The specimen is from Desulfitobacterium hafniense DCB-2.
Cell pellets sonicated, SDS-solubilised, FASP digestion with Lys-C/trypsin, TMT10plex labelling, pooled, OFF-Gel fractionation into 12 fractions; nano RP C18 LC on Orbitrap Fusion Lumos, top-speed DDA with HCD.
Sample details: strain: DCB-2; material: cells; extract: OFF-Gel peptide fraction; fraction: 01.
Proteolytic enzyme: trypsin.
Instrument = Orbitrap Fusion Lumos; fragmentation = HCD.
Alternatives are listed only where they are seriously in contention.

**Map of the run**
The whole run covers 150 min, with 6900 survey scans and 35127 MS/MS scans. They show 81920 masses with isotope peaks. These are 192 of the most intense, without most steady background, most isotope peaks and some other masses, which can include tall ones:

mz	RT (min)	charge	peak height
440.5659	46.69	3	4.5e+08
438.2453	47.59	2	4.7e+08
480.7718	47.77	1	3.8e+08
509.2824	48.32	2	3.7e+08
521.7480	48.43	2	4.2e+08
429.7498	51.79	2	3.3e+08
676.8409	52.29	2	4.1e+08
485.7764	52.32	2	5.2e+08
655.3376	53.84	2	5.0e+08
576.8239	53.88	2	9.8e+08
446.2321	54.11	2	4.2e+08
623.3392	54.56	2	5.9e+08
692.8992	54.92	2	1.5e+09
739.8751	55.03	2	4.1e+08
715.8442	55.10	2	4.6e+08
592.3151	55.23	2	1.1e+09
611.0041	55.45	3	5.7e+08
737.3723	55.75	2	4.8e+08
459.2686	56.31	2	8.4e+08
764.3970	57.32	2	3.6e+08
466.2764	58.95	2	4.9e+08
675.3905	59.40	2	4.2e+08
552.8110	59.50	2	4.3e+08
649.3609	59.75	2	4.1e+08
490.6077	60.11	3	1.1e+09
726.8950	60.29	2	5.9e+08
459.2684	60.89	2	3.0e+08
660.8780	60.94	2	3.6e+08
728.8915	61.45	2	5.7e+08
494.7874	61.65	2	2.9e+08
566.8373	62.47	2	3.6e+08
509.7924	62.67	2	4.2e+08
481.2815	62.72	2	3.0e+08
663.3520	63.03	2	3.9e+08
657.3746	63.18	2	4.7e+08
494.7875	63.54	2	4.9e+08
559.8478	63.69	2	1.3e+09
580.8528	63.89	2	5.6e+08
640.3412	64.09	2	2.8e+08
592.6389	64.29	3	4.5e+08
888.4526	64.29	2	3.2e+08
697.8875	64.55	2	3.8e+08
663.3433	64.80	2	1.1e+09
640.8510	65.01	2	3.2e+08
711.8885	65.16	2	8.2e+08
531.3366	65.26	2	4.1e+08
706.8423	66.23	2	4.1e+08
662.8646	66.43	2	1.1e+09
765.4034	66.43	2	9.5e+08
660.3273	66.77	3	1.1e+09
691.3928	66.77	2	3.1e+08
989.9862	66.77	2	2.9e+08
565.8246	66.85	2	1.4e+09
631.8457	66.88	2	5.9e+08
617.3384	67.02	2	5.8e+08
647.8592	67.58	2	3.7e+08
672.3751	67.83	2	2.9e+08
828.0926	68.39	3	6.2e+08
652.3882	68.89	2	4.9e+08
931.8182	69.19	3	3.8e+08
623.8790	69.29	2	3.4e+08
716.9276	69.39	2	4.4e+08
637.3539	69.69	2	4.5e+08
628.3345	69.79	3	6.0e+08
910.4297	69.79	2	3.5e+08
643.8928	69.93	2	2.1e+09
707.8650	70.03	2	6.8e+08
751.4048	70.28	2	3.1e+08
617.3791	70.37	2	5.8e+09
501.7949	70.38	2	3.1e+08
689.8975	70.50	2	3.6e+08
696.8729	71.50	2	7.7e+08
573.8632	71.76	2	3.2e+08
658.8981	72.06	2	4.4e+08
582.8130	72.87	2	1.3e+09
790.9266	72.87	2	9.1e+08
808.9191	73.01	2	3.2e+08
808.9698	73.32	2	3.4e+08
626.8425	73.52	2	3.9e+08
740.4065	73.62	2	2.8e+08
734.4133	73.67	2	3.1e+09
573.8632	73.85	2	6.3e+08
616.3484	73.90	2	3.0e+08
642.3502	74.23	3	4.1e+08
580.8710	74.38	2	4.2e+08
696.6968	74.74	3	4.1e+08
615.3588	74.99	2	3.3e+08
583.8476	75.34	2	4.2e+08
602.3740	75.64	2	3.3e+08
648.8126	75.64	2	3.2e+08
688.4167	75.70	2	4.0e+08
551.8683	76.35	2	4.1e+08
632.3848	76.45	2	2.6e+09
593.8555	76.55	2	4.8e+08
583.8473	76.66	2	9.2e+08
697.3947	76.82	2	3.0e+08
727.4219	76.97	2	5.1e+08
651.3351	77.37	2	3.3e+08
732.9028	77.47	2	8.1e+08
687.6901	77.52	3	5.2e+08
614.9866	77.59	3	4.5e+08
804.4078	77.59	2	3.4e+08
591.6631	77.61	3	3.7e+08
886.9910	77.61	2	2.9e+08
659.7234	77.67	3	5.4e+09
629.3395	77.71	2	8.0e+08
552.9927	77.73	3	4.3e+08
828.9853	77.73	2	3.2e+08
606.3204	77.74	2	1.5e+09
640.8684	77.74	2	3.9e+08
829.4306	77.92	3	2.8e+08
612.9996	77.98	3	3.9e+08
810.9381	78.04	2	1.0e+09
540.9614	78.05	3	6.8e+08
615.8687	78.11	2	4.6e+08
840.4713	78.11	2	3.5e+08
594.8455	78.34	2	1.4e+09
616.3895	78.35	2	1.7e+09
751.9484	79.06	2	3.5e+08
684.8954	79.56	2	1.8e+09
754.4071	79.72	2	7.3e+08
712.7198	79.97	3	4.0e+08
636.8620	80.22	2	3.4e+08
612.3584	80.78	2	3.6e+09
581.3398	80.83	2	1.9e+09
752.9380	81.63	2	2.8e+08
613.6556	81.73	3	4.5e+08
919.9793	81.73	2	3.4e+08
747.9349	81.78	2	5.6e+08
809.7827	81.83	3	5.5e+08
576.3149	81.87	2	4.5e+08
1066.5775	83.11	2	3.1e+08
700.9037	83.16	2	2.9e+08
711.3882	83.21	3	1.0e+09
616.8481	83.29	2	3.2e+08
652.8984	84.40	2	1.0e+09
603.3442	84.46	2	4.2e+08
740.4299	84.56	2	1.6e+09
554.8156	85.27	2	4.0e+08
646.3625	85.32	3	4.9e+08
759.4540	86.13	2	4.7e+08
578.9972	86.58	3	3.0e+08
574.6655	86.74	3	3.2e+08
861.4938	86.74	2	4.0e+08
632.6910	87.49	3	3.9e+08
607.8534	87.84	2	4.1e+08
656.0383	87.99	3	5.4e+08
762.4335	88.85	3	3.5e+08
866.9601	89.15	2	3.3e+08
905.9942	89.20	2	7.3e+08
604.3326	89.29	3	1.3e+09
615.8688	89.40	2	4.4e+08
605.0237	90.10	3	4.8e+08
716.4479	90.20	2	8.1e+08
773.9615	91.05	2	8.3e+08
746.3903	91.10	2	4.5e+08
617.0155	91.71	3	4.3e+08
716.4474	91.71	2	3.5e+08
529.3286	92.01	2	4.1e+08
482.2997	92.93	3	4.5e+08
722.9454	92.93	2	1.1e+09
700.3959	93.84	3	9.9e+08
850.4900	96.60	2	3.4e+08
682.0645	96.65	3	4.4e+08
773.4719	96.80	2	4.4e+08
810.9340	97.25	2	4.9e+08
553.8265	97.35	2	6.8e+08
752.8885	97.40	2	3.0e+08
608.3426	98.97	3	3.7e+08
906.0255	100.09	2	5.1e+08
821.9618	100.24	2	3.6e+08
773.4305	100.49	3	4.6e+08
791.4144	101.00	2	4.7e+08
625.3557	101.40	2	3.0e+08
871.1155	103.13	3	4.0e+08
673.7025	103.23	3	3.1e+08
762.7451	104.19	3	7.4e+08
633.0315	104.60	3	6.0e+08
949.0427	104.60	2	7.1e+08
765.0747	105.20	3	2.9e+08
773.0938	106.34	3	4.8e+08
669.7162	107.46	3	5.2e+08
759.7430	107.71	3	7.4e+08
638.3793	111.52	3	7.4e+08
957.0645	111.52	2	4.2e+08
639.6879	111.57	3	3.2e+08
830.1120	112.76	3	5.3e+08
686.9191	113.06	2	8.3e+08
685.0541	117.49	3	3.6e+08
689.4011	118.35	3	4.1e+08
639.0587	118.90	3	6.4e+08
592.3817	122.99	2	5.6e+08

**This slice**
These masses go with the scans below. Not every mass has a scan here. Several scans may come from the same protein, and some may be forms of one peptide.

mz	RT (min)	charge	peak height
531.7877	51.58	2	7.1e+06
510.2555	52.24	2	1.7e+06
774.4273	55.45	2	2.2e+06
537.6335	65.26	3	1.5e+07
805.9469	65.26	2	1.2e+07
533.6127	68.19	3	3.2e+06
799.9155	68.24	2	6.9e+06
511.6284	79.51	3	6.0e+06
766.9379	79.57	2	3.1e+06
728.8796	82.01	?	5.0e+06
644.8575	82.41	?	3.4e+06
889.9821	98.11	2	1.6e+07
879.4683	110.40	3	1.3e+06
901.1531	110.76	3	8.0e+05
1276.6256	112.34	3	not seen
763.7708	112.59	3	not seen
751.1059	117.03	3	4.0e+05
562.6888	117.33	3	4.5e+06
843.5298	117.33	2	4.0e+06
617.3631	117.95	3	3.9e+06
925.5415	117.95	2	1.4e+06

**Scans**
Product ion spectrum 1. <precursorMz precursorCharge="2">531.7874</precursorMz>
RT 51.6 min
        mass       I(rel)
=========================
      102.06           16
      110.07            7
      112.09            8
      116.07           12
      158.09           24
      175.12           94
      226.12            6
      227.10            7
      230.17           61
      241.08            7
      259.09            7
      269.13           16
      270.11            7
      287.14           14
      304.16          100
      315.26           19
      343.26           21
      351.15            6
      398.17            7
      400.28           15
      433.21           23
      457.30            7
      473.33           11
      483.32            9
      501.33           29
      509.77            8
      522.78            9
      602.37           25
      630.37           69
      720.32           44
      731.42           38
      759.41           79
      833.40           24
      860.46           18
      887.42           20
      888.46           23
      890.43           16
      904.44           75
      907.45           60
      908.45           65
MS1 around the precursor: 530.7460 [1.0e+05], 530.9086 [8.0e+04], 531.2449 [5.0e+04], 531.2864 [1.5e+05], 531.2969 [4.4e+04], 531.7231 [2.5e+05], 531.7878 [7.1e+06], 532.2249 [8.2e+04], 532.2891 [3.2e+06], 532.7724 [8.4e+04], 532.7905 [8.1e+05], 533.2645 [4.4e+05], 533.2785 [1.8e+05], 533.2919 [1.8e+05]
Peak labels: 175.12: y1, 304.16: y2, 433.21: y3, 720.32: y6, 343.26: b1, 400.28: b2, 501.33: b3, 630.37: b4, 759.41: b5, 888.46: b6, 158.09: y1-NH3, 287.14: y2-NH3, 483.32: b3-H2O, 315.26: a1, 473.33: a3, 602.37: a4, 731.42: a5, 860.46: a6, 522.78: parent-H2O++, 241.08: int(EE-H2O), 259.09: int(EE), 102.06: imm. E, 112.09: imm. R-NH3, 230.17: cleaved tag
Potential peptides:
* (+229.16)-LGTEEER (prob. 99%)
From: Uncharacterized protein (Dhaf_2077, B8FRX6)

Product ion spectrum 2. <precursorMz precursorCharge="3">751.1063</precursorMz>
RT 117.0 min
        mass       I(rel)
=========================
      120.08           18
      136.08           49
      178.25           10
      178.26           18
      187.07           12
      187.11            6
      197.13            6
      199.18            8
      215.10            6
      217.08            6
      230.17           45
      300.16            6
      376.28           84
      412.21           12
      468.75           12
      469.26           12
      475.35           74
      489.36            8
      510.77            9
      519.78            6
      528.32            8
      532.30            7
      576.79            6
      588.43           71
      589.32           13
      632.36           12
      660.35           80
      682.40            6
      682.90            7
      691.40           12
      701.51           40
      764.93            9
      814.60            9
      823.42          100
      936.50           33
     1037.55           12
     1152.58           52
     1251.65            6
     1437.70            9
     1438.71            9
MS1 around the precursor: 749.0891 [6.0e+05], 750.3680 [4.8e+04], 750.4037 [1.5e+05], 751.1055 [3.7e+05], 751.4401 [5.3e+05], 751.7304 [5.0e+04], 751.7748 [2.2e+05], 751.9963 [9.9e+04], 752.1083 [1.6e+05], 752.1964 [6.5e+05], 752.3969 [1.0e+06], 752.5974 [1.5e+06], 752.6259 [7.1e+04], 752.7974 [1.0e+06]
Peak labels: 376.28: y1, 475.35: y2, 588.43: y3, 701.51: y4, 814.60: y5, 532.30: b3, 589.32: b4, 660.35: b5, 823.42: b6, 936.50: b7, 1037.55: b8, 1152.58: b9, 1251.65: b10, 1437.70: b12, 632.36: a5, 187.07: int(GE), 187.11: int(DV-CO), 215.10: int(DV), 217.08: int(TD), 300.16: int(GEL), 136.08: imm. Y, 230.17: cleaved tag, 1438.71: b12 iso1
Potential peptides:
* (+229.16)-TNSGAYLTDVGELIIVK(+229.16) (prob. 99%)
From: Transcriptional regulator, LysR family (Dhaf_4911, B8G0G9)

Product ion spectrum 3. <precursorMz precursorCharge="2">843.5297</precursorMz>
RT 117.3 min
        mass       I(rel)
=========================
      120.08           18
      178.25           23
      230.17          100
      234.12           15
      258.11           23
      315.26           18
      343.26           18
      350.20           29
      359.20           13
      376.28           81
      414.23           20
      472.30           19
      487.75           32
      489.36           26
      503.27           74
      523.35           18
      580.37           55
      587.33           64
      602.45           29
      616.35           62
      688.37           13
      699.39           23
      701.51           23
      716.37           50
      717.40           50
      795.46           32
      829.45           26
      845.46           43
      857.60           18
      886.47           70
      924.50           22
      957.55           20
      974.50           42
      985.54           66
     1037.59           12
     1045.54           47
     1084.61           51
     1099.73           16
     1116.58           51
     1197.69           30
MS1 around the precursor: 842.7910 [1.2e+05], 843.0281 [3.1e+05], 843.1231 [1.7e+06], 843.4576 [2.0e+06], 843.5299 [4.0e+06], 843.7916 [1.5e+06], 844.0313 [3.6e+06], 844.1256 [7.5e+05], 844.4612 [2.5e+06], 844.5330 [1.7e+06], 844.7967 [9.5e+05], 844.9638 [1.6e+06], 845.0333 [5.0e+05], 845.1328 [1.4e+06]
Peak labels: 376.28: y1, 489.36: y2, 602.45: y3, 701.51: y4, 857.60: y6, 1099.73: y8, 343.26: b1, 472.30: b2, 587.33: b3, 716.37: b4, 829.45: b5, 886.47: b6, 985.54: b7, 1084.61: b8, 1197.69: b9, 315.26: a1, 688.37: a4, 957.55: a7, 230.17: cleaved tag
Potential peptides:
* (+229.16)-LEDELGVVLLK(+229.16) (prob. 99%)
From: Transcriptional regulator, LysR family (Dhaf_4911, B8G0G9)
Probable co-eluting peptide: (+229.16)-TGDITQEAAINFLESQGFK(+229.16), charge 3, m/z 843.12; its peaks: 503.27: b3, 523.35: y2, 580.37: y3, 616.35: b4, 717.40: b5, 795.46: y5, 845.46: b6, 924.50: y6, 974.50: b7, 1037.59: y7, 1045.54: b8, 1116.58: b9

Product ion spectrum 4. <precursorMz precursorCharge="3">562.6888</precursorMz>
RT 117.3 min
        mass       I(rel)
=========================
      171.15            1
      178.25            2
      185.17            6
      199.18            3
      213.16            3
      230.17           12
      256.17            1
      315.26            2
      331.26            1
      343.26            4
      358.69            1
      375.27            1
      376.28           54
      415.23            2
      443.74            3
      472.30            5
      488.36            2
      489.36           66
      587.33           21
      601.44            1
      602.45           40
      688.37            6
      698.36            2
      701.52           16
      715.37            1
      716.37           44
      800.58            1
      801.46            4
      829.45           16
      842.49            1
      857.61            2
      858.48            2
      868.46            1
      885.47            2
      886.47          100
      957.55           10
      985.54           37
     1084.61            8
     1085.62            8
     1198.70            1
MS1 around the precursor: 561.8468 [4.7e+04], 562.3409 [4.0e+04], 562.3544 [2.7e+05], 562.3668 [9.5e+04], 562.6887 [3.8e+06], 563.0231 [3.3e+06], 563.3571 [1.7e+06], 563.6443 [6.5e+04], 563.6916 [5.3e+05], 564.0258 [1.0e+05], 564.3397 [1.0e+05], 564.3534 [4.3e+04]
The same neutral mass as scan 3, at another charge and at about the same time. Recurring here: scan 3's b6, b7, b8, y1, y2, y3, y4 and y6.
Peak labels: 376.28: y1, 489.36: y2, 602.45: y3, 701.52: y4, 800.58: y5, 857.61: y6, 343.26: b1, 472.30: b2, 587.33: b3, 716.37: b4, 829.45: b5, 886.47: b6, 985.54: b7, 1084.61: b8, 698.36: b4-H2O, 868.46: b6-H2O, 315.26: a1, 688.37: a4, 801.46: a5, 858.48: a6, 957.55: a7, 185.17: int(VL-CO), 213.16: int(VL), 256.17: int(GVV), 230.17: cleaved tag, 1085.62: b8 iso1
Potential peptides:
* (+229.16)-LEDELGVVLLK(+229.16) (prob. 99%)
From: Transcriptional regulator, LysR family (Dhaf_4911, B8G0G9)

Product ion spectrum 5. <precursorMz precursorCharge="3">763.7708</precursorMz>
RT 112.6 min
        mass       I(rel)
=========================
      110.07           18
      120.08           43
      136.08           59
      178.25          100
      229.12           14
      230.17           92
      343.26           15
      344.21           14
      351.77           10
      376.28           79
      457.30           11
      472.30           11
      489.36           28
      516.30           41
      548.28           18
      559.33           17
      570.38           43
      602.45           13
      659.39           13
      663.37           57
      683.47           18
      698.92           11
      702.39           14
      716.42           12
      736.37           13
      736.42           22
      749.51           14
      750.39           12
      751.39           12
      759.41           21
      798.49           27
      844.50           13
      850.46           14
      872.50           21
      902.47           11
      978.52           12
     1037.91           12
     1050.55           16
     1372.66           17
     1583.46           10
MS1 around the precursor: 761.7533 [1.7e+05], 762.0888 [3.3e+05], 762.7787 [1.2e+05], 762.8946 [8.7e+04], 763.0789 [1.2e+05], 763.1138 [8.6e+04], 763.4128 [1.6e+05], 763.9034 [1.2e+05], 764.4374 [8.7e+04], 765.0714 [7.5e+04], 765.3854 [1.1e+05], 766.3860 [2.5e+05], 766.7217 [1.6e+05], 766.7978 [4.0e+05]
Peak labels: 376.28: y1, 489.36: y2, 602.45: y3, 749.51: y4, 344.21: b1, 457.30: b2, 570.38: b3, 683.47: b4, 798.49: b5, 559.33: y8-H2O++, 120.08: imm. F, 230.17: cleaved tag
Potential peptides:
* (+229.16)-NILIDAGNNADAEFLIK(+229.16) (prob. 99%)
From: Beta-lactamase domain protein (Dhaf_1135, B8FZX1)

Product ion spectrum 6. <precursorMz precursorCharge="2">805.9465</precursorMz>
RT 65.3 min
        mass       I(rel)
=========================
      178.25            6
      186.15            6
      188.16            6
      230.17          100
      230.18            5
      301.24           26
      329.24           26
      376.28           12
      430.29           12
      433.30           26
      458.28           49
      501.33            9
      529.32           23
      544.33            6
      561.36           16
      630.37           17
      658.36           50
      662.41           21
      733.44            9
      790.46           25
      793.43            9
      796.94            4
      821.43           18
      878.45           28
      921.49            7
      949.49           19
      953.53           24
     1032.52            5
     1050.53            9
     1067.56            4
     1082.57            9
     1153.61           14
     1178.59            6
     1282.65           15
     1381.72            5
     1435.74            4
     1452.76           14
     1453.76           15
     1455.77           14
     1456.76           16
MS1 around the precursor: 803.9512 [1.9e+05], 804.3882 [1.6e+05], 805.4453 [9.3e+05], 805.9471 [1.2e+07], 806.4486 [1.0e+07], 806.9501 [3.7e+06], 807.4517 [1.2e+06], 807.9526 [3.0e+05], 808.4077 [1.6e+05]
Peak labels: 376.28: y1, 433.30: y2, 561.36: y3, 662.41: y4, 733.44: y5, 790.46: y6, 953.53: y7, 1082.57: y8, 1153.61: y9, 1282.65: y10, 329.24: b1, 458.28: b2, 529.32: b3, 658.36: b4, 821.43: b5, 878.45: b6, 949.49: b7, 1050.53: b8, 1178.59: b9, 544.33: y3-NH3, 1032.52: b8-H2O, 301.24: a1, 430.29: a2, 501.33: a3, 630.37: a4, 793.43: a5, 921.49: a7, 796.94: parent-H2O++, 230.17: cleaved tag
Potential peptides:
* (+229.16)-VEAEYGATQGK(+229.16) (prob. 99%)
From: Rubrerythrin (Dhaf_4567, B8FWS0)

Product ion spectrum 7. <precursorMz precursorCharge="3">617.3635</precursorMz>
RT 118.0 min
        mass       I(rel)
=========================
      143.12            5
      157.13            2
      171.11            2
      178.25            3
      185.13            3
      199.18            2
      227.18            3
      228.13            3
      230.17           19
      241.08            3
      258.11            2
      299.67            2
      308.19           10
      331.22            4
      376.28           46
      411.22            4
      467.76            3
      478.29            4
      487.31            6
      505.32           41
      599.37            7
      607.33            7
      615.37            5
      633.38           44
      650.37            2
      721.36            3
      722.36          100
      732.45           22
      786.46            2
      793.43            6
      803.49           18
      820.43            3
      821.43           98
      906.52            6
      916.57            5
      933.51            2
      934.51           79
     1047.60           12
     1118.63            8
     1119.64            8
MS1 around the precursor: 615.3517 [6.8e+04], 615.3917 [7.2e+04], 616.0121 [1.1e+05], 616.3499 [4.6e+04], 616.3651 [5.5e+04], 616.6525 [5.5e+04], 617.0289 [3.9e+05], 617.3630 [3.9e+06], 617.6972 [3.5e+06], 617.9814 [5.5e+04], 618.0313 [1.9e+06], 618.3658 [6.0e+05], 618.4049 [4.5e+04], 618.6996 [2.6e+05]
Peak labels: 376.28: y1, 505.32: y2, 633.38: y3, 732.45: y4, 803.49: y5, 916.57: y6, 331.22: b1, 478.29: b2, 607.33: b3, 722.36: b4, 821.43: b5, 934.51: b6, 1047.60: b7, 1118.63: b8, 487.31: y2-H2O, 615.37: y3-H2O, 308.19: y3-H2O++, 786.46: y5-NH3, 793.43: a5, 906.52: a6, 143.12: int(AV-CO), 157.13: int(LA-CO), 171.11: int(AV), 185.13: int(LA), 199.18: int(LL-CO), 227.18: int(LL), 228.13: int(VQ), 258.11: int(QE), 230.17: cleaved tag, 1119.64: b8 iso1
Potential peptides:
* (+229.16)-TFEDVLLAVQEK(+229.16) (prob. 99%)
From: Beta-lactamase domain protein (Dhaf_1135, B8FZX1)

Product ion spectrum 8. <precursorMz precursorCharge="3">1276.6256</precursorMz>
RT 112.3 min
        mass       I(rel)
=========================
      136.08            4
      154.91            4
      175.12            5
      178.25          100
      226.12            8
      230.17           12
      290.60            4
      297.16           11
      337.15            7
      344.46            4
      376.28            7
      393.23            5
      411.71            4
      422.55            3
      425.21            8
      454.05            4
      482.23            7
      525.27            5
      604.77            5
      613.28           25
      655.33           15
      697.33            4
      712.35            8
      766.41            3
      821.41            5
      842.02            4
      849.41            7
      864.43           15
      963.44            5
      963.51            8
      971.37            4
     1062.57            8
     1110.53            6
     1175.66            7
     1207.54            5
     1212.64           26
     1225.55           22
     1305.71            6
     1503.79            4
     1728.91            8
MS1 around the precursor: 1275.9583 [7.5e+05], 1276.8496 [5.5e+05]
Peak labels: 175.12: y1, 864.43: y10, 963.51: y11, 1062.57: y12, 1175.66: y13, 1503.79: y16, 1728.91: y18, 393.23: b1, 655.33: b3, 712.35: b4, 849.41: b5, 425.21: b5++, 482.23: b6++, 1110.53: b7, 1225.55: b8, 613.28: b8++, 697.33: b10++, 1207.54: b8-H2O, 604.77: b8-NH3++, 821.41: a5, 226.12: int(QP), 297.16: int(PAQ), 525.27: int(PAQID), 136.08: imm. Y, 230.17: cleaved tag
Potential peptides:
* (+229.16)-YFDGHNFDPAQIDGYQPQAQEIVVGGLSGFGGGR isolated at M+2 (prob. 85%)
From: Prokaryotic membrane lipoprotein lipid attachment site profile (Dhaf_3331, B8G2J9)

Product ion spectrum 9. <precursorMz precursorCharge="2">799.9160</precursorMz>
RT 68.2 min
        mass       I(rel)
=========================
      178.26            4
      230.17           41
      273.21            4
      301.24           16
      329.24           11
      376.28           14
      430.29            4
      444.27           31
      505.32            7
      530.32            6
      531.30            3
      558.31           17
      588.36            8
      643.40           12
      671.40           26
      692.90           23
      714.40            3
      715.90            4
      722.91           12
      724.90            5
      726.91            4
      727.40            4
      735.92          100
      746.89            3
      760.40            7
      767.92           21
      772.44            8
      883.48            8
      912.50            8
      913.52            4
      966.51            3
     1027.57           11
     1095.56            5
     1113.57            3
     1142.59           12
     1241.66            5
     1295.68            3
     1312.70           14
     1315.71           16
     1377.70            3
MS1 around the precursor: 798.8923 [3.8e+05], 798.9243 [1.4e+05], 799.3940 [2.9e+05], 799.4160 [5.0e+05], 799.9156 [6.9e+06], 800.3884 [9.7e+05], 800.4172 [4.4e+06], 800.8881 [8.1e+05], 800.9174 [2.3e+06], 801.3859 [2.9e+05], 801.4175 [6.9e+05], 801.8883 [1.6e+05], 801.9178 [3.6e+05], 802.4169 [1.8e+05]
Peak labels: 376.28: y1, 505.32: y2, 329.24: b1, 444.27: b2, 558.31: b3, 671.40: b4, 588.36: y3-CH4SO, 883.48: b6-CH4SO, 301.24: a1, 530.32: a3, 643.40: a4, 767.92: parent-CH4SO++, 230.17: cleaved tag
Potential peptides:
* (+229.16)-VDNLEM(+15.99)M(+15.99)EK(+229.16) (prob. 99%)
From: Transcriptional regulator, LysR family (Dhaf_4911, B8G0G9)

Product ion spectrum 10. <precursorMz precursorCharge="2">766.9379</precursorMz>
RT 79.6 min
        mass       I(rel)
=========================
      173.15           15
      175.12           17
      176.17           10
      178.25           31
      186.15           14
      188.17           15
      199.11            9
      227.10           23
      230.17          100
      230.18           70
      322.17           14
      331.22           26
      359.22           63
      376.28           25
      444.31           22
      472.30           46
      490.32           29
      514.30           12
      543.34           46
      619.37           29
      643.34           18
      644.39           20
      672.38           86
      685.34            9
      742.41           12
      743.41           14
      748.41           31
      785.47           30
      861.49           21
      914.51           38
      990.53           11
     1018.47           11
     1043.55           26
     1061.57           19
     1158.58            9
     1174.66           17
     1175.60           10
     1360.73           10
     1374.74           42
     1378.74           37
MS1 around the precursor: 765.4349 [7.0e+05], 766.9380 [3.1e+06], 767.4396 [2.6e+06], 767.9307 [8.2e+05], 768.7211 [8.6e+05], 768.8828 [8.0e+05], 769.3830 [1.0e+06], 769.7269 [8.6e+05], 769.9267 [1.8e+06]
Peak labels: 376.28: y1, 490.32: y2, 619.37: y3, 748.41: y4, 861.49: y5, 990.53: y6, 1061.57: y7, 1174.66: y8, 359.22: b1, 472.30: b2, 543.34: b3, 672.38: b4, 785.47: b5, 914.51: b6, 1043.55: b7, 331.22: a1, 444.31: a2, 644.39: a4, 230.17: cleaved tag
Potential peptides:
* (+229.16)-ELAELEENK(+229.16) (prob. 99%)
From: YlqD protein (Dhaf_0715, B8FVZ3)

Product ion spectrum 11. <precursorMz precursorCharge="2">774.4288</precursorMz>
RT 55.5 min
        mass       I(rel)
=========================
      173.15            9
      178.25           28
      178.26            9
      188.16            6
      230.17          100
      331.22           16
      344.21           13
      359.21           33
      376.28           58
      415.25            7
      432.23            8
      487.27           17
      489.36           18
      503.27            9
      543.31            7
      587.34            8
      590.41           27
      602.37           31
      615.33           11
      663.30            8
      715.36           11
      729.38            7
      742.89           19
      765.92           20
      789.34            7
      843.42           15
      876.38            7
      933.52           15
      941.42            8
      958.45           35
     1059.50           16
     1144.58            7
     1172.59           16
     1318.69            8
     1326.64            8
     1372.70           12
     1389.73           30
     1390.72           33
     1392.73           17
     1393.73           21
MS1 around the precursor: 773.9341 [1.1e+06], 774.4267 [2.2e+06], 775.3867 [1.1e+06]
Peak labels: 376.28: y1, 489.36: y2, 590.41: y3, 933.52: y6, 359.21: b1, 487.27: b2, 615.33: b3, 729.38: b4, 843.42: b5, 958.45: b6, 1059.50: b7, 1172.59: b8, 344.21: y4-H2O++, 941.42: b6-NH3, 331.22: a1, 587.34: a3, 1144.58: a8, 765.92: parent-NH3++, 230.17: cleaved tag
Potential peptides:
* (+229.16)-EQQNNDTLK(+229.16) (prob. 99%)
From: Prokaryotic membrane lipoprotein lipid attachment site profile (Dhaf_3331, B8G2J9)

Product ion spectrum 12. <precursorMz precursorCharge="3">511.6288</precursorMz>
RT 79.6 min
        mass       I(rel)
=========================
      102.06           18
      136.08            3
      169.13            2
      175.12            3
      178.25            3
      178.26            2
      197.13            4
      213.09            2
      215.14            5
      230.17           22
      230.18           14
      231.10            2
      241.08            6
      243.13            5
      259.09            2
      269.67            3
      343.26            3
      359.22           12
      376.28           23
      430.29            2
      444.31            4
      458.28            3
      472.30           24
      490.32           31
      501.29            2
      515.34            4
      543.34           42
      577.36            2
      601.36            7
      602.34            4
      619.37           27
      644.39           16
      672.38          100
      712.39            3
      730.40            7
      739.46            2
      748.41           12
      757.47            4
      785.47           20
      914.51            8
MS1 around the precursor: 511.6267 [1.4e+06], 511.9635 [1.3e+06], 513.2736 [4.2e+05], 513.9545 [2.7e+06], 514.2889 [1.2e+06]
The same neutral mass as scan 10, in a different charge state and at about the same time. The peaks in common include scan 10's b3, b4, b5, b6, y1, y2, y3 and y4.
Peak labels: 376.28: y1, 490.32: y2, 619.37: y3, 748.41: y4, 359.22: b1, 472.30: b2, 543.34: b3, 672.38: b4, 785.47: b5, 914.51: b6, 601.36: y3-H2O, 602.34: y3-NH3, 730.40: y4-H2O, 444.31: a2, 515.34: a3, 644.39: a4, 757.47: a5, 215.14: int(EL-CO), 231.10: int(EE-CO), 241.08: int(EE-H2O), 243.13: int(EL), 259.09: int(EE), 102.06: imm. E, 230.17: cleaved tag
Potential peptides:
* (+229.16)-ELAELEENK(+229.16) (prob. 90%)
From: YlqD protein (Dhaf_0715, B8FVZ3)

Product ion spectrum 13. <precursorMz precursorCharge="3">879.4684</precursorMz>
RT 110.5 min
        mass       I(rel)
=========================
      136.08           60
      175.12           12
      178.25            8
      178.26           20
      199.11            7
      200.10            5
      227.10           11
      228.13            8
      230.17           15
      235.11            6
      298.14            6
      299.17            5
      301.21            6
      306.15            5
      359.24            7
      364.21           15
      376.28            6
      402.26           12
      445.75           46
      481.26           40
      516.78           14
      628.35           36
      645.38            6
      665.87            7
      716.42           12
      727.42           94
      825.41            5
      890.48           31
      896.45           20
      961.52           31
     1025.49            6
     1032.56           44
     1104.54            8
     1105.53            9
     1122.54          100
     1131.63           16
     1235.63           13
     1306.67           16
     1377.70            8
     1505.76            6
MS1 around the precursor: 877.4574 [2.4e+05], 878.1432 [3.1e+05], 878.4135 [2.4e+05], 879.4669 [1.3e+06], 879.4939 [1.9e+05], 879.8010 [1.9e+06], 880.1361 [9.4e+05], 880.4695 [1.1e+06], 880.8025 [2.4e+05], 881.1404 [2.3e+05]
Peak labels: 175.12: y1, 359.24: y3, 825.41: y7, 896.45: y8, 1025.49: y9, 1122.54: y10, 1235.63: y11, 1306.67: y12, 1377.70: y13, 1505.76: y14, 301.21: b1, 402.26: b2, 628.35: b4, 727.42: b5, 890.48: b6, 961.52: b7, 1032.56: b8, 1131.63: b9, 1104.54: y10-H2O, 1105.53: y10-NH3, 199.11: int(TP), 200.10: int(QA), 227.10: int(PE), 228.13: int(VQ), 235.11: int(YA), 298.14: int(PEA), 299.17: int(AVQ), 306.15: int(YAA), 136.08: imm. Y, 230.17: cleaved tag
Potential peptides:
* (+229.16)-ATPEVYAAVQAAIPEASYSELAR (prob. 99%)
From: 1-(5-phosphoribosyl)-5-amino-4-imidazole-carboxylate (AIR) carboxylase (Dhaf_2912, B8FYL2)

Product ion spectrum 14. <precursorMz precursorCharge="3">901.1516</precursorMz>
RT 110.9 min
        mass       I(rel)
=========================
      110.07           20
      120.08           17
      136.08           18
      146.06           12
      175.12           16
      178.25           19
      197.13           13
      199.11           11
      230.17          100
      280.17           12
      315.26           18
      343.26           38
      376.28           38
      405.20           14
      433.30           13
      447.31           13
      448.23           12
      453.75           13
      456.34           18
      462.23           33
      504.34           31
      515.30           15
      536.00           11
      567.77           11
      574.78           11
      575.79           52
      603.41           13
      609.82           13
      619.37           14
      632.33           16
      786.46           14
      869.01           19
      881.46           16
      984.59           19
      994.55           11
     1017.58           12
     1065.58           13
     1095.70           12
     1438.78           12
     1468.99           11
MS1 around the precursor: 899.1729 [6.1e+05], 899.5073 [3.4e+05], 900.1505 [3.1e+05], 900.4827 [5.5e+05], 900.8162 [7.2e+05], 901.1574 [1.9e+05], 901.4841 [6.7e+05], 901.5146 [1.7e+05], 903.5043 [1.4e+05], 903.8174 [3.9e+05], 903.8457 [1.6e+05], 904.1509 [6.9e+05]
Peak labels: nothing assigned
Potential peptides: not identified

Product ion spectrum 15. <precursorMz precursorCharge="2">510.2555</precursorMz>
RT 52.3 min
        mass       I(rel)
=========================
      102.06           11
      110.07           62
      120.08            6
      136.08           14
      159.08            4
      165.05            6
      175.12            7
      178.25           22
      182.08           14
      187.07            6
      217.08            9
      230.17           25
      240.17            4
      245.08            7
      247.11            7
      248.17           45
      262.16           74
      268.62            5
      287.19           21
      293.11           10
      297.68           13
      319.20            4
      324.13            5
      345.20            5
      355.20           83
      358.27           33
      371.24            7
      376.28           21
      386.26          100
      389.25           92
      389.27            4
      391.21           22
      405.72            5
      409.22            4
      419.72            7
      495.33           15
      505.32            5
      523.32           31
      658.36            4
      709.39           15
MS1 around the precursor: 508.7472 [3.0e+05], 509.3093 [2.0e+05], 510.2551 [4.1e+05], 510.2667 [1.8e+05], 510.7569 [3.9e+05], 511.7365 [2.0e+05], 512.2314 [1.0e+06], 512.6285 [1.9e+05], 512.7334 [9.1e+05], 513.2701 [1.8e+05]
Peak labels: 182.08: y1, 287.19: b1, 386.26: b2, 523.32: b3, 297.68: b4++, 709.39: b5, 355.20: b5++, 419.72: b6++, 293.11: y2-H2O, 358.27: a2, 495.33: a3, 159.08: int(AD-CO), 187.07: int(AD), 217.08: int(DE-CO), 245.08: int(DE), 324.13: int(HAD), 102.06: imm. E, 110.07: imm. H, 136.08: imm. Y, 230.17: cleaved tag
Potential peptides:
* (+229.16)-GVHADEY (prob. 98%)
From: Polysulphide reductase NrfD (Dhaf_3359, B8G2M7)

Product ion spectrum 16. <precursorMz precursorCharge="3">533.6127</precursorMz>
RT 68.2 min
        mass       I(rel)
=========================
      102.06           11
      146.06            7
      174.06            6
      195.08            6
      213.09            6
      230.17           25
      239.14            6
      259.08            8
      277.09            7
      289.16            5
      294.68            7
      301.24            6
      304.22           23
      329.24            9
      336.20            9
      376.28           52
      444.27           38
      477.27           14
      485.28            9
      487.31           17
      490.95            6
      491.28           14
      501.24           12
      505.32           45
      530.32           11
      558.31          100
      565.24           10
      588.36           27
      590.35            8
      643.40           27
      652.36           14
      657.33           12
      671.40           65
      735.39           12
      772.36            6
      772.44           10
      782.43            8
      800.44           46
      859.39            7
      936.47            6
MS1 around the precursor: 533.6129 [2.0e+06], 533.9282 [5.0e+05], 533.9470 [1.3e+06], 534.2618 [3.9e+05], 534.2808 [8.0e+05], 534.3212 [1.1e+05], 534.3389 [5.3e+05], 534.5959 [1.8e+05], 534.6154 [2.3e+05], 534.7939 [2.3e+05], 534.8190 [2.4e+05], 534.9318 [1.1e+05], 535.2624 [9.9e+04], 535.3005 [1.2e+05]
The same neutral mass as scan 9, in a different charge state and at about the same time. The peaks in common include that scan's b1, b2, b3, b4, y1 and y2.
Peak labels: 376.28: y1, 505.32: y2, 652.36: y3, 329.24: b1, 444.27: b2, 558.31: b3, 671.40: b4, 800.44: b5, 487.31: y2-H2O, 588.36: y3-CH4SO, 735.39: y4-CH4SO, 782.43: b5-H2O, 301.24: a1, 530.32: a3, 643.40: a4, 772.44: a5, 259.08: int(EM(+15.99)-H2O), 277.09: int(EM(+15.99)), 102.06: imm. E, 230.17: cleaved tag
Potential peptides:
* (+229.16)-VDNLEM(+15.99)M(+15.99)EK(+229.16) (prob. 99%)
From: Transcriptional regulator, LysR family (Dhaf_4911, B8G0G9)

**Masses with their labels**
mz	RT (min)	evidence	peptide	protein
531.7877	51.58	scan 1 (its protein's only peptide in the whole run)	(+229.16)-LGTEEER	Uncharacterized protein (B8FRX6) (rests on one peptide)
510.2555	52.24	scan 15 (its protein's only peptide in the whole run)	(+229.16)-GVHADEY	Polysulphide reductase NrfD (B8G2M7) (rests on one peptide)
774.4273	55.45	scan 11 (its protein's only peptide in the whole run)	(+229.16)-EQQNNDTLK(+229.16)	Prokaryotic membrane lipoprotein lipid attachment site profile (B8G2J9) (rests on one peptide)
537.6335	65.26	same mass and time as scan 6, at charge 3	(+229.16)-VEAEYGATQGK(+229.16)	Rubrerythrin (B8FWS0)
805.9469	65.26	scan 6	(+229.16)-VEAEYGATQGK(+229.16)	Rubrerythrin (B8FWS0)
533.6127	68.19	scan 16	(+229.16)-VDNLEM(+15.99)M(+15.99)EK(+229.16)	Transcriptional regulator, LysR family (B8G0G9)
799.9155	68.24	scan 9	(+229.16)-VDNLEM(+15.99)M(+15.99)EK(+229.16)	Transcriptional regulator, LysR family (B8G0G9)
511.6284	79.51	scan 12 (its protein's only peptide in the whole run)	(+229.16)-ELAELEENK(+229.16)	YlqD protein (B8FVZ3) (rests on one peptide)
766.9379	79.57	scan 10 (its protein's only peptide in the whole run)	(+229.16)-ELAELEENK(+229.16)	YlqD protein (B8FVZ3) (rests on one peptide)
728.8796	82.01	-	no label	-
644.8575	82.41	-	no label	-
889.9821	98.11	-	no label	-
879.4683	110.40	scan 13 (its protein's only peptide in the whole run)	(+229.16)-ATPEVYAAVQAAIPEASYSELAR	1-(5-phosphoribosyl)-5-amino-4-imidazole-carboxylate (AIR) carboxylase (B8FYL2) (rests on one peptide)
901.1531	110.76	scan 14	no label	-
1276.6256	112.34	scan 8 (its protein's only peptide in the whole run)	(+229.16)-YFDGHNFDPAQIDGYQPQAQEIVVGGLSGFGGGR isolated at M+2	Prokaryotic membrane lipoprotein lipid attachment site profile (B8G2J9) (rests on one peptide)
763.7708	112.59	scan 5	(+229.16)-NILIDAGNNADAEFLIK(+229.16)	Beta-lactamase domain protein (B8FZX1)
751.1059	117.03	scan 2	(+229.16)-TNSGAYLTDVGELIIVK(+229.16)	Transcriptional regulator, LysR family (B8G0G9)
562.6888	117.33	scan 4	(+229.16)-LEDELGVVLLK(+229.16)	Transcriptional regulator, LysR family (B8G0G9)
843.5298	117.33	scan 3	(+229.16)-LEDELGVVLLK(+229.16)	Transcriptional regulator, LysR family (B8G0G9)
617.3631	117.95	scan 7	(+229.16)-TFEDVLLAVQEK(+229.16)	Beta-lactamase domain protein (B8FZX1)
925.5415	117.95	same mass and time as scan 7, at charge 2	(+229.16)-TFEDVLLAVQEK(+229.16)	Beta-lactamase domain protein (B8FZX1)

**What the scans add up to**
- Scans 2, 3, 4, 9 and 16: 3 peptides of Transcriptional regulator, LysR family (Dhaf_4911, B8G0G9). These scans cover residues 39-49, 51-67 and 223-231 of its 303 residues.
- Scans 5 and 7: 2 peptides of Beta-lactamase domain protein (Dhaf_1135, B8FZX1). These scans cover residues 82-98 and 147-158 of its 320 residues.
- Scans 8 and 11: 2 peptides of Prokaryotic membrane lipoprotein lipid attachment site profile (Dhaf_3331, B8G2J9). These scans cover residues 126-159 and 167-175 of its 212 residues.